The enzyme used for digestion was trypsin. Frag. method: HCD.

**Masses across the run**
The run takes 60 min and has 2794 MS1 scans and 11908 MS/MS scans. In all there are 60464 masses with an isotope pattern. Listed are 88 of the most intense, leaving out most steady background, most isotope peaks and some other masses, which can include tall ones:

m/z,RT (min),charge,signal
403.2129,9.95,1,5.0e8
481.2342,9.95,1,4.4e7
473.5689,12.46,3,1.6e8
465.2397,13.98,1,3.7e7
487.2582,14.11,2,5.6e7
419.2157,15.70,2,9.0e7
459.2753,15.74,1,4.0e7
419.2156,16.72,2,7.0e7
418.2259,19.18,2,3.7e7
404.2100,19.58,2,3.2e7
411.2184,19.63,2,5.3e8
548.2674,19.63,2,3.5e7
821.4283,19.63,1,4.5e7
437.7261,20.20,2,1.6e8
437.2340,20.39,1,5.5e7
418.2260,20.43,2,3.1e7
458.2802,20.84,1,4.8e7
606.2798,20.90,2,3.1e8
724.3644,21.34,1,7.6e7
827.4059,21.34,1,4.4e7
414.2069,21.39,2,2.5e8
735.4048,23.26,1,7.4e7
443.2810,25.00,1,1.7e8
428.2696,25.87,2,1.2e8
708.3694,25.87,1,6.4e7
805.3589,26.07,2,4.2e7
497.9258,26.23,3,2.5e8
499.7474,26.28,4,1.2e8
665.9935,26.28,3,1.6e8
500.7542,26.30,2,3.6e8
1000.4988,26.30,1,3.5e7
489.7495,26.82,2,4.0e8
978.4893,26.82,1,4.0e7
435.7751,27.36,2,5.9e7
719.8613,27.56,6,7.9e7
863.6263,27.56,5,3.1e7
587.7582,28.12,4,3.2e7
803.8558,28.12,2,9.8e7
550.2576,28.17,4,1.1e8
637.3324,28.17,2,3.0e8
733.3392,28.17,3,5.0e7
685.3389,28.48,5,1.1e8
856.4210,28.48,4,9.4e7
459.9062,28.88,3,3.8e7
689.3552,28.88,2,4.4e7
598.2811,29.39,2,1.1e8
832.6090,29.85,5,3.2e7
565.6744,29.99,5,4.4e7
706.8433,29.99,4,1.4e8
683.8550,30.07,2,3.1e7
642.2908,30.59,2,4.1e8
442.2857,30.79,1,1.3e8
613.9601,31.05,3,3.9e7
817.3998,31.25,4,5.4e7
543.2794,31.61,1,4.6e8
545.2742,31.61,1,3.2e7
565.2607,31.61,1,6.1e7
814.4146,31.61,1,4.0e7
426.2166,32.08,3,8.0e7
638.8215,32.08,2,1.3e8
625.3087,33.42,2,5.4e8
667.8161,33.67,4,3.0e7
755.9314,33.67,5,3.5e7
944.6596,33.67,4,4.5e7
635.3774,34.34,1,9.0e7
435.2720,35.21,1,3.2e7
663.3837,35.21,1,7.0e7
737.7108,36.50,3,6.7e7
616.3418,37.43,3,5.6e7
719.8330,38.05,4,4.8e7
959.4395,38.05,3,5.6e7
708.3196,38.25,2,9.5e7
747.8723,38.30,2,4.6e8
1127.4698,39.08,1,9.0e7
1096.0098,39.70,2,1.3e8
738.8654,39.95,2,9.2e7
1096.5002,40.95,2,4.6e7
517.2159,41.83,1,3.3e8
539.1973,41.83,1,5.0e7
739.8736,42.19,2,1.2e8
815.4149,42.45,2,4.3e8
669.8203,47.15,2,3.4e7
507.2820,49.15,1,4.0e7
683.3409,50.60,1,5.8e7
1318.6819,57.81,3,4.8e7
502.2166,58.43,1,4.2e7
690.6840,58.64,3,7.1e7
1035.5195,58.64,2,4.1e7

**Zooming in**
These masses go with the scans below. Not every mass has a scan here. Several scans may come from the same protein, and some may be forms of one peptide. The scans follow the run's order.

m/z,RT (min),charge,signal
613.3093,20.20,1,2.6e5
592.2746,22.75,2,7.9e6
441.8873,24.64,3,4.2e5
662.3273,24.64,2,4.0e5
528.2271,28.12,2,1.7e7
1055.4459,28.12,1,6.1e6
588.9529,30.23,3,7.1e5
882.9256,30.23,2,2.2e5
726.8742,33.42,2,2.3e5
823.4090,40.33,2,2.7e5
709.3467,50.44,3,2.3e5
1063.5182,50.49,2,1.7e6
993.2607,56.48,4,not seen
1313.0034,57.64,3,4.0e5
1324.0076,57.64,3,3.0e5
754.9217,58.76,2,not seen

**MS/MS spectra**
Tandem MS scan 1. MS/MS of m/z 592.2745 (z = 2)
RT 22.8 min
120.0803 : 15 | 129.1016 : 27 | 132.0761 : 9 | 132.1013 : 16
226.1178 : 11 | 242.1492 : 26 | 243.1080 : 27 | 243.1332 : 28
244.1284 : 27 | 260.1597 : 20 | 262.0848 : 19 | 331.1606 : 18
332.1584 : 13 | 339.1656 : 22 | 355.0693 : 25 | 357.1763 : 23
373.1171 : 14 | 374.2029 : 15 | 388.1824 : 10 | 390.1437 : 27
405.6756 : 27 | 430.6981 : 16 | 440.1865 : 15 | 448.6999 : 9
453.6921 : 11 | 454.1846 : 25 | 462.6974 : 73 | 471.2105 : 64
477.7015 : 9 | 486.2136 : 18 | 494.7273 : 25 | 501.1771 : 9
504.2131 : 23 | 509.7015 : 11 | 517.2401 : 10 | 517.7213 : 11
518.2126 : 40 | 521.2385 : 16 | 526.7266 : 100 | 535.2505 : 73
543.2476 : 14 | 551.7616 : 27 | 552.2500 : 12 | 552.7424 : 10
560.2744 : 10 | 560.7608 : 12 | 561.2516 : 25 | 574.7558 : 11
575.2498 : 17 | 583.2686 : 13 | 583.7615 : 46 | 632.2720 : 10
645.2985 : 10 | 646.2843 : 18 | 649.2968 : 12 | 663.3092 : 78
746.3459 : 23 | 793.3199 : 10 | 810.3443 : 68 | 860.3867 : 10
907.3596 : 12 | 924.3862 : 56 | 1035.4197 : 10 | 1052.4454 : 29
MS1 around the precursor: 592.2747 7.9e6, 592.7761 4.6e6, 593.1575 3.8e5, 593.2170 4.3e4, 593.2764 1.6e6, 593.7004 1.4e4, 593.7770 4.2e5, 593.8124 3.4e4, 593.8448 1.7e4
Ranking:
  KDSGFQM[Oxidation]NQL | 99%
Interpreted peaks:
132.1013 → y1
260.1597 → y2
374.2029 → y3
521.2385 → y4
649.2968 → y5
244.1284 → b2
331.1606 → b3
388.1824 → b4
535.2505 → b5
663.3092 → b6
332.1584 → b6++
810.3443 → b7
405.6756 → b7++
924.3862 → b8
462.6974 → b8++
1052.4454 → b9
526.7266 → b9++
242.1492 → y2-H2O
243.1332 → y2-NH3
357.1763 → y3-NH3
504.2131 → y4-NH3
632.2720 → y5-NH3
226.1178 → b2-H2O
517.2401 → b5-H2O
645.2985 → b6-H2O
646.2843 → b6-NH3
746.3459 → b7-CH4SO
793.3199 → b7-NH3
860.3867 → b8-CH4SO
907.3596 → b8-NH3
453.6921 → b8-H2O++
454.1846 → b8-NH3++
1035.4197 → b9-NH3
517.7213 → b9-H2O++
518.2126 → b9-NH3++
560.2744 → parent-CH4SO++
583.2686 → parent-H2O++
583.7615 → parent-NH3++
243.1080 → int. NQ
262.0848 → int. M[Oxidation]N
390.1437 → int. QM[Oxidation]N
120.0803 → Imm-F

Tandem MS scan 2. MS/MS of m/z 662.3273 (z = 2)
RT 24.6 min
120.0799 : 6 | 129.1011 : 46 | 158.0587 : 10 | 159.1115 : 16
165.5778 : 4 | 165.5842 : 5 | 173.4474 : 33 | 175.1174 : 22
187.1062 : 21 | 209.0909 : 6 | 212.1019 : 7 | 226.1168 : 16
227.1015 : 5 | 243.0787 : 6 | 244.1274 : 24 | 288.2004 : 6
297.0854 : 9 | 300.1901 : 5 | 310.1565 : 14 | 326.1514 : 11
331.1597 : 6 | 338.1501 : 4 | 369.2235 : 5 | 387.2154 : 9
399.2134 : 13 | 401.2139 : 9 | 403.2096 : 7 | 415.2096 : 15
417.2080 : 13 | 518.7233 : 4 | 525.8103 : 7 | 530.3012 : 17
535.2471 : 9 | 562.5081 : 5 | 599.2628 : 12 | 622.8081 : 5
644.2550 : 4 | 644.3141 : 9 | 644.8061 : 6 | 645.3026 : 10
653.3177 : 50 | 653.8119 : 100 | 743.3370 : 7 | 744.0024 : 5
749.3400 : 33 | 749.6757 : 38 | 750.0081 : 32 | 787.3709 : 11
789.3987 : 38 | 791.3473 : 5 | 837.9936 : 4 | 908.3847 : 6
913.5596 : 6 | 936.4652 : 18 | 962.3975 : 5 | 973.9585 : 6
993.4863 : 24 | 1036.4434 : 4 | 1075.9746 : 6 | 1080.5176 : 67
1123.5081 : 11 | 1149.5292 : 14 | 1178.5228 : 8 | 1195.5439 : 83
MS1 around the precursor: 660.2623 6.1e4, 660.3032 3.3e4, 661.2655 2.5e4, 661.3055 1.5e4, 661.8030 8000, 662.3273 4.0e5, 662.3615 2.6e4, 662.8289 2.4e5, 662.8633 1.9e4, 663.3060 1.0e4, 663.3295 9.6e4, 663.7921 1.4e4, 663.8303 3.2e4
Against scan 1, the neutral mass is about 140.11 Da heavier. The peaks in common include that scan's b2, b3 and b5. Moved by the same mass: scan 1's y5 to 789.3987 (y6 here).
Ranking:
  KDSGFQMNQLR | 99%
Interpreted peaks:
175.1174 → y1
288.2004 → y2
530.3012 → y4
789.3987 → y6
936.4652 → y7
993.4863 → y8
1080.5176 → y9
1195.5439 → y10
244.1274 → b2
331.1597 → b3
535.2471 → b5
908.3847 → b8
1036.4434 → b9
518.7233 → b9++
1149.5292 → b10
644.3141 → y5-NH3
1178.5228 → y10-NH3
226.1168 → b2-H2O
227.1015 → b2-NH3
653.3177 → parent-H2O++
653.8119 → parent-NH3++
120.0799 → Imm-F

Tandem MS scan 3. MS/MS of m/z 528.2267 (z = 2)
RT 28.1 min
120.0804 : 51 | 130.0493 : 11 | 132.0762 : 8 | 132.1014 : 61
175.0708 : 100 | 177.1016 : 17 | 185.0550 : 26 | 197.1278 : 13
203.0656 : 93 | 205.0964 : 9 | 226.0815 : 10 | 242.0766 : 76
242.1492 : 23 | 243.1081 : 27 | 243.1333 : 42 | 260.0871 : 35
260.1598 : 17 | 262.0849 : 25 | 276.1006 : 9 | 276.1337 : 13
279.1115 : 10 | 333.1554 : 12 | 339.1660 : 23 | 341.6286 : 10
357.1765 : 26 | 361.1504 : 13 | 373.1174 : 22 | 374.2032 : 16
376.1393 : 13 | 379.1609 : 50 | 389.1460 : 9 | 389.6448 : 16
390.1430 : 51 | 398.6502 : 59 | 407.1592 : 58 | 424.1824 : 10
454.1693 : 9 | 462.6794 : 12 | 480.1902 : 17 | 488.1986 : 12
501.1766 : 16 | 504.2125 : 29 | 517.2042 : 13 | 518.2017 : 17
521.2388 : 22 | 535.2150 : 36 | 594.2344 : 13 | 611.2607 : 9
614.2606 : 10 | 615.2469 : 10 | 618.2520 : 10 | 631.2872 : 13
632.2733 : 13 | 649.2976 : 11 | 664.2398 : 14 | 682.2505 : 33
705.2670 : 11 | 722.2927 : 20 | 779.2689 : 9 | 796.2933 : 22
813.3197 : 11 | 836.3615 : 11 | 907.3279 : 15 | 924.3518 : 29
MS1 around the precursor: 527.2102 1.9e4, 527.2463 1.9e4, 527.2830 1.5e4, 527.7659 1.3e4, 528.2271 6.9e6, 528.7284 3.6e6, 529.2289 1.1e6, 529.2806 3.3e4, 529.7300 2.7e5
Against scan 1, this peptide measures about 128.10 Da lighter. Shared peaks include scan 1's y1, y2, y3, y4 and y5. Shifted by that mass: scan 1's b3 to 203.0656 (b2 here), b4 to 260.0871 (b3 here), b5 to 407.1592 (b4 here), b6 to 535.2150 (b5 here), b7 to 682.2505 (b6 here).
Ranking:
  DSGFQM[Oxidation]NQL | 99%
Interpreted peaks:
132.1014 → y1
260.1598 → y2
374.2032 → y3
521.2388 → y4
649.2976 → y5
203.0656 → b2
260.0871 → b3
407.1592 → b4
535.2150 → b5
682.2505 → b6
796.2933 → b7
924.3518 → b8
242.1492 → y2-H2O
243.1333 → y2-NH3
357.1765 → y3-NH3
504.2125 → y4-NH3
632.2733 → y5-NH3
836.3615 → y7-NH3
185.0550 → b2-H2O
242.0766 → b3-H2O
389.1460 → b4-H2O
517.2042 → b5-H2O
618.2520 → b6-CH4SO
664.2398 → b6-H2O
779.2689 → b7-NH3
907.3279 → b8-NH3
175.0708 → a2
379.1609 → a4
177.1016 → int. GF-CO
205.0964 → int. GF
243.1081 → int. NQ
262.0849 → int. M[Oxidation]N
276.1006 → int. QM[Oxidation]
276.1337 → int. FQ
333.1554 → int. GFQ
390.1430 → int. QM[Oxidation]N
480.1902 → int. GFQM[Oxidation]
518.2017 → int. QM[Oxidation]NQ
120.0804 → Imm-F

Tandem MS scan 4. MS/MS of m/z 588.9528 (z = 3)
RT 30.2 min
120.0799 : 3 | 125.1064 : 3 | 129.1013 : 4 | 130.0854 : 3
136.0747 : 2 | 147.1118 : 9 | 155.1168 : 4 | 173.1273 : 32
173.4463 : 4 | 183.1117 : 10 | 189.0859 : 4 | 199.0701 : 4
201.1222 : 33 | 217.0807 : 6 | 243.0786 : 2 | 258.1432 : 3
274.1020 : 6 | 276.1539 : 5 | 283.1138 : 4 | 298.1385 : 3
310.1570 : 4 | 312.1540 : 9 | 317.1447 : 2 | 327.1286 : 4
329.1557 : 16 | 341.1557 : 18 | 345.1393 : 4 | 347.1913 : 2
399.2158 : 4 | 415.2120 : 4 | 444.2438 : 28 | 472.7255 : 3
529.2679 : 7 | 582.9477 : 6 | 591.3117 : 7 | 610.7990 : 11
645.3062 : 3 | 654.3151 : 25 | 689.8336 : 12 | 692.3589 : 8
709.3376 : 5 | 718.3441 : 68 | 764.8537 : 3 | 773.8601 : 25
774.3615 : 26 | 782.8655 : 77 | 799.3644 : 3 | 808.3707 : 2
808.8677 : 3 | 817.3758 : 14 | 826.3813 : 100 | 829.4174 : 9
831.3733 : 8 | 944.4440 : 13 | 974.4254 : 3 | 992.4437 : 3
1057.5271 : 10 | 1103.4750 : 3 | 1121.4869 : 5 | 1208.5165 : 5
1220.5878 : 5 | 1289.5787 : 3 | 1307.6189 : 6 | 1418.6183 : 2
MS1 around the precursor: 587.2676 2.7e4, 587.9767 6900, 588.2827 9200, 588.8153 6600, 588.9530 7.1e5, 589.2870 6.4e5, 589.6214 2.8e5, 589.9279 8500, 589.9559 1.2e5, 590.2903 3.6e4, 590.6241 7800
Ranking:
  LSEGASYLDHTFPAEK | 99%
Interpreted peaks:
147.1118 → y1
276.1539 → y2
347.1913 → y3
444.2438 → y4
591.3117 → y5
692.3589 → y6
829.4174 → y7
415.2120 → y7++
944.4440 → y8
472.7255 → y8++
1057.5271 → y9
529.2679 → y9++
1220.5878 → y10
610.7990 → y10++
1307.6189 → y11
654.3151 → y11++
689.8336 → y12++
718.3441 → y13++
782.8655 → y14++
826.3813 → y15++
201.1222 → b2
129.1013 → y1-H2O
130.0854 → y1-NH3
258.1432 → y2-H2O
645.3062 → y11-H2O++
709.3376 → y13-H2O++
773.8601 → y14-H2O++
817.3758 → y15-H2O++
183.1117 → b2-H2O
312.1540 → b3-H2O
173.1273 → a2
582.9477 → parent-H2O+++
189.0859 → int. SE-CO
199.0701 → int. SE-H2O
217.0807 → int. SE
274.1020 → int. SEG
298.1385 → int. PAE
345.1393 → int. SEGA
120.0799 → Imm-F
136.0747 → Imm-Y
774.3615 → y14-H2O++ isotope

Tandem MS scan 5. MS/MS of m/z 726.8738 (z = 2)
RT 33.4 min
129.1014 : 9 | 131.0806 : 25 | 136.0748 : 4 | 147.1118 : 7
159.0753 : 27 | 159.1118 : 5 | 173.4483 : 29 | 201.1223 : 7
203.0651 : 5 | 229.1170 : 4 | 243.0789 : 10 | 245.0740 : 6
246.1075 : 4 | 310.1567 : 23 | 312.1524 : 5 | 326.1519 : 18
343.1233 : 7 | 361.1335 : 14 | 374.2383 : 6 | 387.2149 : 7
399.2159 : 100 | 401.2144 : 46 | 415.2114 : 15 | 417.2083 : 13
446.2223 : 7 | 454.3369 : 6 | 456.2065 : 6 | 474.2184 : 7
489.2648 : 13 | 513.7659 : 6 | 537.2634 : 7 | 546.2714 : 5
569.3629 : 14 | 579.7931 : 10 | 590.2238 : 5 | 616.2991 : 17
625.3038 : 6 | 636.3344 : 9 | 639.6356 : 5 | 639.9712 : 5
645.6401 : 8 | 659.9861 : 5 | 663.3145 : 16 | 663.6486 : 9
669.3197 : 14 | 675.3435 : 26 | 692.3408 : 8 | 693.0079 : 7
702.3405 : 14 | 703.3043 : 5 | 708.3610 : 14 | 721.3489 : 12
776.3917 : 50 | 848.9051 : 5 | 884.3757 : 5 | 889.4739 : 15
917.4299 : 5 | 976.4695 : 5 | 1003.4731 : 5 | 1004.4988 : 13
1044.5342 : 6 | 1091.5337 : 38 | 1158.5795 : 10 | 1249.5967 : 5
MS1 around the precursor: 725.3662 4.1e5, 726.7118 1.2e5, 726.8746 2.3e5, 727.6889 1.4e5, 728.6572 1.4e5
Ranking:
  KIVLDPSGSM[Oxidation]NIY | 65%
  KIVLDP[Oxidation]SGSMNIY | 10%
Localization is not certain.
Interpreted peaks under the best match:
884.3757 → y8
454.3369 → b4
569.3629 → b5
1044.5342 → b10
1158.5795 → b11
579.7931 → b11++
636.3344 → b12++
513.7659 → b10-H2O++
136.0748 → Imm-Y

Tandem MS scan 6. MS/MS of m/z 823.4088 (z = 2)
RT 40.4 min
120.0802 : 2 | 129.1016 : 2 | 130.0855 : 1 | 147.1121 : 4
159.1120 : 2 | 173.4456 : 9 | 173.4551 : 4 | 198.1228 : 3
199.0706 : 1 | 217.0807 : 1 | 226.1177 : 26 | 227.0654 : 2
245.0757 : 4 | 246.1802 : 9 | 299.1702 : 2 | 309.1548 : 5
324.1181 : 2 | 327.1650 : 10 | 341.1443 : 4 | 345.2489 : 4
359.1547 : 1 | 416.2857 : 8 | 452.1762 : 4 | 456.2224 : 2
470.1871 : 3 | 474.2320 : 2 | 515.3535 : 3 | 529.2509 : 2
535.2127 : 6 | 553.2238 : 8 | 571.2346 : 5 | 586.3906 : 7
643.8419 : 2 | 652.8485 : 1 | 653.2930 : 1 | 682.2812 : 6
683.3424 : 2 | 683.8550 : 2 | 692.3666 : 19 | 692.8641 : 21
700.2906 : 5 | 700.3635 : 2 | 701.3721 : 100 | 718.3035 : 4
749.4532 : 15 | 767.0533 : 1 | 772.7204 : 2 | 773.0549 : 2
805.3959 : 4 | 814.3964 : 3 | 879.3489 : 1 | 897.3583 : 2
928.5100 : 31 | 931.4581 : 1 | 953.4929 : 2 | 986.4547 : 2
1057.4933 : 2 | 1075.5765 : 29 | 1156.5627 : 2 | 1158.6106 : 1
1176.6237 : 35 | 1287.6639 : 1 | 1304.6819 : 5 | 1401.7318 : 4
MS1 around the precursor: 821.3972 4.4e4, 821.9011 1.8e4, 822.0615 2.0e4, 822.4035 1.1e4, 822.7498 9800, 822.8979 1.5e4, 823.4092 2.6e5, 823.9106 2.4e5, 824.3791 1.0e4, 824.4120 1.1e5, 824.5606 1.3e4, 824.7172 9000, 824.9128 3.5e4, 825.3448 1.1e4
Ranking: no peptide assigned

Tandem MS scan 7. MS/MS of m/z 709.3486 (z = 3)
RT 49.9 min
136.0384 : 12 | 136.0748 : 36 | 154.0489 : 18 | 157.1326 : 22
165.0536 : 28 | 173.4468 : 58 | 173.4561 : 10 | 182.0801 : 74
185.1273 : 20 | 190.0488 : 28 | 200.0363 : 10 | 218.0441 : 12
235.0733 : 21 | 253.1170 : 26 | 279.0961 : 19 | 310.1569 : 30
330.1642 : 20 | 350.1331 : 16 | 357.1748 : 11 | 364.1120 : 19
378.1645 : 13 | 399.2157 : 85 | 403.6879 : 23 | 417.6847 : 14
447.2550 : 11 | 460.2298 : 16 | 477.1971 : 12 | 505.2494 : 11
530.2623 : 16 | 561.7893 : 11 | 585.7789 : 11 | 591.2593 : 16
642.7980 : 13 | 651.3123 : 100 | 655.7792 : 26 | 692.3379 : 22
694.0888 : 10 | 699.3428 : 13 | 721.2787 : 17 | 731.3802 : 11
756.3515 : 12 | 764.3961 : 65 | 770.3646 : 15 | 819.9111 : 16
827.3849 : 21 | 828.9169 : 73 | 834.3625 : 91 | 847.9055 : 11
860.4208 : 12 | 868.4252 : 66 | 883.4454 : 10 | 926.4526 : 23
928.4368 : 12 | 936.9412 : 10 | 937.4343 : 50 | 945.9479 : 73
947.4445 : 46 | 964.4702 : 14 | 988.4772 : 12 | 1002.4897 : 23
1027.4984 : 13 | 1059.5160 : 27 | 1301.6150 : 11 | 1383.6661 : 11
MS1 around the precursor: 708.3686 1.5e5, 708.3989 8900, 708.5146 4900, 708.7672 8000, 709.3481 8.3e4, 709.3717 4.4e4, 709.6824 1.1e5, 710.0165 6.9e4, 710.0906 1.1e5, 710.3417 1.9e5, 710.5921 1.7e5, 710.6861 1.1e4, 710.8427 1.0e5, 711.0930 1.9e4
Ranking:
  AIAANEADAVTLDAGLVYDAY | 90%
Interpreted peaks:
182.0801 → y1
253.1170 → y2
185.1273 → b2
756.3515 → b8
827.3849 → b9
926.4526 → b10
1027.4984 → b11
1383.6661 → b15
350.1331 → y3-H2O
157.1326 → a2
136.0748 → Imm-Y

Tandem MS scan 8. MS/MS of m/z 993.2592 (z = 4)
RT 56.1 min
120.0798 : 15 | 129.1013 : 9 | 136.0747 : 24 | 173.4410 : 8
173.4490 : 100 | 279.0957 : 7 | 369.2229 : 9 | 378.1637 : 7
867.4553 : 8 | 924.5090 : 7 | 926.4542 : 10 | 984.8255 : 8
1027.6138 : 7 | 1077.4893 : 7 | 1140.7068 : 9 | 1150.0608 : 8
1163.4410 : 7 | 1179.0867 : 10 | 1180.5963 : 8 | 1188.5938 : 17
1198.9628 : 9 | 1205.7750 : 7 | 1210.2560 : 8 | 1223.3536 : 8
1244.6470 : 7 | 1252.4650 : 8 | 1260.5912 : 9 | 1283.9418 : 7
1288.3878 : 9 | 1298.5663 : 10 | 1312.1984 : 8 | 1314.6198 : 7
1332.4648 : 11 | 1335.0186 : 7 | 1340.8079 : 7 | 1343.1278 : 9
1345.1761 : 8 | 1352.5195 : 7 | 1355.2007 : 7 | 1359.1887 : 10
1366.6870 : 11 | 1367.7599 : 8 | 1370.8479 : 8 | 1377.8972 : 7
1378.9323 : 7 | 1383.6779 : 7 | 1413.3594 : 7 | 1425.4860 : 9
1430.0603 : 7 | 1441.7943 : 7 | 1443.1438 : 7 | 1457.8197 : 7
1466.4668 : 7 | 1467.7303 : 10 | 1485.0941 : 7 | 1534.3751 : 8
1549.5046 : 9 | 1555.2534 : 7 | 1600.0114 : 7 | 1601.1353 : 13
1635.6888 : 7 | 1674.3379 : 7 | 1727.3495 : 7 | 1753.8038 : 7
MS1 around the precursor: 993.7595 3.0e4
Ranking: unassigned

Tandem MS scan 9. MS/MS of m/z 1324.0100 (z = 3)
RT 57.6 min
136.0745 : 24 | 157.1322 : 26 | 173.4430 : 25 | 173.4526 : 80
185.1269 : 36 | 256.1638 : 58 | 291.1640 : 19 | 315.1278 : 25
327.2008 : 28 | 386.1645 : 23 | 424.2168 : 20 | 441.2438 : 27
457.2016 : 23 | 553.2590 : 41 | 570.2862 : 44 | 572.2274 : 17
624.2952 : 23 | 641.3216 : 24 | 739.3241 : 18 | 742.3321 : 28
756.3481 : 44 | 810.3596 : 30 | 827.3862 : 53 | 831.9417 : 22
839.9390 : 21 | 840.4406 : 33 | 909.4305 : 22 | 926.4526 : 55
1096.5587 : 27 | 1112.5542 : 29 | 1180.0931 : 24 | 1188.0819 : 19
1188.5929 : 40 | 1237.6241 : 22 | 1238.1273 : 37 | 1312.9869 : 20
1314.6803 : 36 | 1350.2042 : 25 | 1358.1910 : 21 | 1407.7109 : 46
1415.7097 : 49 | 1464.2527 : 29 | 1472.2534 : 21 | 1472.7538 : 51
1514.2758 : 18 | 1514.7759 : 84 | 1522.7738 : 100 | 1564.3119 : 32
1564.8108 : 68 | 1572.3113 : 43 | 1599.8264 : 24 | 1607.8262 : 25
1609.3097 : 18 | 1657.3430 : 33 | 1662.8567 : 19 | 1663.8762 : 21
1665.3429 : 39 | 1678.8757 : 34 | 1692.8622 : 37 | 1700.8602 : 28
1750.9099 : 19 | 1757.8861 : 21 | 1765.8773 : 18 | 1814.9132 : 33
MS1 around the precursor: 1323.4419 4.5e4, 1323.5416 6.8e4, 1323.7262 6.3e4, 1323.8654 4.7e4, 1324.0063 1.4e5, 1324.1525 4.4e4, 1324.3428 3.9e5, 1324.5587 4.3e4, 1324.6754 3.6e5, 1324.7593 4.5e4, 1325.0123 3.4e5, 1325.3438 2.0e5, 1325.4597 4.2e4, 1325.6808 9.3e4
Ranking:
  AIAANEADAVTLDAGLVYDAYLAPNNLKP[Oxidation]VVAEFYGSK | 15%
  AIAANEADAVTLDAGLVYDAYLAP[Oxidation]NNLKPVVAEFYGSK | 15%
Localization is not certain.
Interpreted peaks under the best match:
291.1640 → y3
1112.5542 → y10
1678.8757 → y15
839.9390 → y15++
1188.0819 → y21++
1237.6241 → y22++
1358.1910 → y25++
1415.7097 → y26++
1472.2534 → y27++
1522.7738 → y28++
1572.3113 → y29++
1607.8262 → y30++
1665.3429 → y31++
1700.8602 → y32++
185.1269 → b2
256.1638 → b3
327.2008 → b4
441.2438 → b5
570.2862 → b6
641.3216 → b7
756.3481 → b8
827.3862 → b9
926.4526 → b10
1514.2758 → y28-NH3++
424.2168 → b5-NH3
553.2590 → b6-NH3
624.2952 → b7-NH3
739.3241 → b8-NH3
810.3596 → b9-NH3
909.4305 → b10-NH3
157.1322 → a2
315.1278 → int. ANE
386.1645 → int. AANE
136.0745 → Imm-Y
840.4406 → y15++ isotope
1188.5929 → y21++ isotope
1238.1273 → y22++ isotope
1472.7538 → y27++ isotope

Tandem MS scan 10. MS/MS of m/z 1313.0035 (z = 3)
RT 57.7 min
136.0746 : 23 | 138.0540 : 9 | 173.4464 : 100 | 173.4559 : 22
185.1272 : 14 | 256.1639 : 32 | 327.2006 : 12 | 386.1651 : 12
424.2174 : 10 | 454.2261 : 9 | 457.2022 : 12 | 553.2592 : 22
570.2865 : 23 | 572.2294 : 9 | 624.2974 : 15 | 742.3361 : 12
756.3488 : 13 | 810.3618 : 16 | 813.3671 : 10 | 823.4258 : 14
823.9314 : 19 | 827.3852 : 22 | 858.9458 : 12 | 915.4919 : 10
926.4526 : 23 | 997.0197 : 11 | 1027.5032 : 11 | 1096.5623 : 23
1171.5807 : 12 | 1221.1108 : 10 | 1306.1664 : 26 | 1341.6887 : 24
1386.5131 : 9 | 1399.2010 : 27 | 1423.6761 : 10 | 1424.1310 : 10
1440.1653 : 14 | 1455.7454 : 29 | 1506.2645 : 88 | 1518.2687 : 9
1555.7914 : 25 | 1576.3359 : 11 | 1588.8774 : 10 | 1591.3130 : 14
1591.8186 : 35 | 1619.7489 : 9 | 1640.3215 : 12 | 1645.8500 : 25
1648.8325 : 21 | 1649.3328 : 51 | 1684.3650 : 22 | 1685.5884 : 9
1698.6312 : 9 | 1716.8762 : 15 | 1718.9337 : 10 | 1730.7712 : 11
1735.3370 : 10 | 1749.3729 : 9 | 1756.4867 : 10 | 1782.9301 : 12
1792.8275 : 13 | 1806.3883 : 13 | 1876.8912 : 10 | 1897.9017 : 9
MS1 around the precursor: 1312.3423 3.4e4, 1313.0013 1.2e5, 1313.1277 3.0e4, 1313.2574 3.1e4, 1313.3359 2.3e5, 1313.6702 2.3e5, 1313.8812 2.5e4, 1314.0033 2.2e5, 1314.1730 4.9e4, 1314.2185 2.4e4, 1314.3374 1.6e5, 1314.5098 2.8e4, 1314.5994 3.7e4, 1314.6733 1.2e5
Ranking:
  AIAANEADAVTLDAGLVYDAYLAPN[Ammonia-loss]NLKPVVAEFYGSK | 35%
  AIAANEADAVTLDAGLVYDAYLAPNN[Ammonia-loss]LKPVVAEFYGSK | 35%
Localization is not certain.
Interpreted peaks under the best match:
454.2261 → y4
1096.5623 → y10
1645.8500 → y15
823.4258 → y15++
1716.8762 → y16
858.9458 → y16++
915.4919 → y17++
997.0197 → y18++
1171.5807 → y21++
1221.1108 → y22++
1306.1664 → y24++
1341.6887 → y25++
1399.2010 → y26++
1455.7454 → y27++
1506.2645 → y28++
1555.7914 → y29++
1591.3130 → y30++
1648.8325 → y31++
185.1272 → b2
256.1639 → b3
327.2006 → b4
570.2865 → b6
756.3488 → b8
827.3852 → b9
926.4526 → b10
1027.5032 → b11
1640.3215 → y31-NH3++
424.2174 → b5-NH3
553.2592 → b6-NH3
624.2974 → b7-NH3
810.3618 → b9-NH3
386.1651 → int. AANE
136.0746 → Imm-Y
823.9314 → y15++ isotope
1591.8186 → y30++ isotope
1649.3328 → y31++ isotope

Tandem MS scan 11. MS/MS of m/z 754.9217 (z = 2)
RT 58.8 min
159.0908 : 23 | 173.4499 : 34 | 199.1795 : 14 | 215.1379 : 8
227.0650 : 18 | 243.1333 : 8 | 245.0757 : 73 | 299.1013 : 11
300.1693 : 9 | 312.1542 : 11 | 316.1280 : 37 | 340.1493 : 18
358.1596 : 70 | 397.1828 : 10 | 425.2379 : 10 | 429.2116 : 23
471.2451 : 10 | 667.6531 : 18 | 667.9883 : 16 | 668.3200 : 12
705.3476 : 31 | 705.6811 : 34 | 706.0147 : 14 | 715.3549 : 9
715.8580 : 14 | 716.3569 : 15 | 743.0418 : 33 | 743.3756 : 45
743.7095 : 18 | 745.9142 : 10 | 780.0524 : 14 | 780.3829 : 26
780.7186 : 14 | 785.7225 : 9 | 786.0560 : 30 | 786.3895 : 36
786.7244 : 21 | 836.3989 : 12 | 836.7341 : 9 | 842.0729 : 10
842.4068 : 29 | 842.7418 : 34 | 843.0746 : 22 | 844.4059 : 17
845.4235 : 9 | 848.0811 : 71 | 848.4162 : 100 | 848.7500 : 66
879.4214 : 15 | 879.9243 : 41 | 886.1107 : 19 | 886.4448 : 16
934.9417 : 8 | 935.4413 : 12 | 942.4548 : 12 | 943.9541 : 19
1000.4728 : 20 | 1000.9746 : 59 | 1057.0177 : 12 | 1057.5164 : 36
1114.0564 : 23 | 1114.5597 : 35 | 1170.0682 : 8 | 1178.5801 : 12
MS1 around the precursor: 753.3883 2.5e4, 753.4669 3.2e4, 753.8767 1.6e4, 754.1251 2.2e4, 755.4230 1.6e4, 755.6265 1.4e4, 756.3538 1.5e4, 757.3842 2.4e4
Ranking:
  QIVLLFAVFDESK | 60%
Interpreted peaks:
942.4548 → y8
745.9142 → parent-H2O++

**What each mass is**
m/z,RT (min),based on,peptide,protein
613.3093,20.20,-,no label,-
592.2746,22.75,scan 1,KDSGFQM[Oxidation]NQL,TF
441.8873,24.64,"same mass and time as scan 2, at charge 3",KDSGFQMNQLR,TF
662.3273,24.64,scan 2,KDSGFQMNQLR,TF
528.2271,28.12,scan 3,DSGFQM[Oxidation]NQL,TF
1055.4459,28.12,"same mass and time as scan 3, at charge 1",DSGFQM[Oxidation]NQL,TF
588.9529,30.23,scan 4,LSEGASYLDHTFPAEK,F5
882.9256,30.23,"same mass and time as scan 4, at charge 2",LSEGASYLDHTFPAEK,F5
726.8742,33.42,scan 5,KIVLDPSGSM[Oxidation]NIY (uncertain),"CFB, if the peptide is right"
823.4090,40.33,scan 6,no label,-
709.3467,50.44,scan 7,AIAANEADAVTLDAGLVYDAY,TF
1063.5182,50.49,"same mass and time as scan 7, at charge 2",AIAANEADAVTLDAGLVYDAY,TF
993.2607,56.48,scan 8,no label,-
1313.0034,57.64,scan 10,AIAANEADAVTLDAGLVYDAYLAPN[Ammonia-loss]NLKPVVAEFYGSK (only a guess),"TF, if the peptide is right"
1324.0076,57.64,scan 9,AIAANEADAVTLDAGLVYDAYLAPNNLKP[Oxidation]VVAEFYGSK (only a guess),"TF, if the peptide is right"
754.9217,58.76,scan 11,QIVLLFAVFDESK (uncertain),"F5, if the peptide is right"

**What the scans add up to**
- Scans 1, 2, 3 and 7: 4 peptides of Serotransferrin (TF, P02787). These scans cover residues 70-90 and 122-132 of its 698 residues. Scans 9 and 10 may belong here too.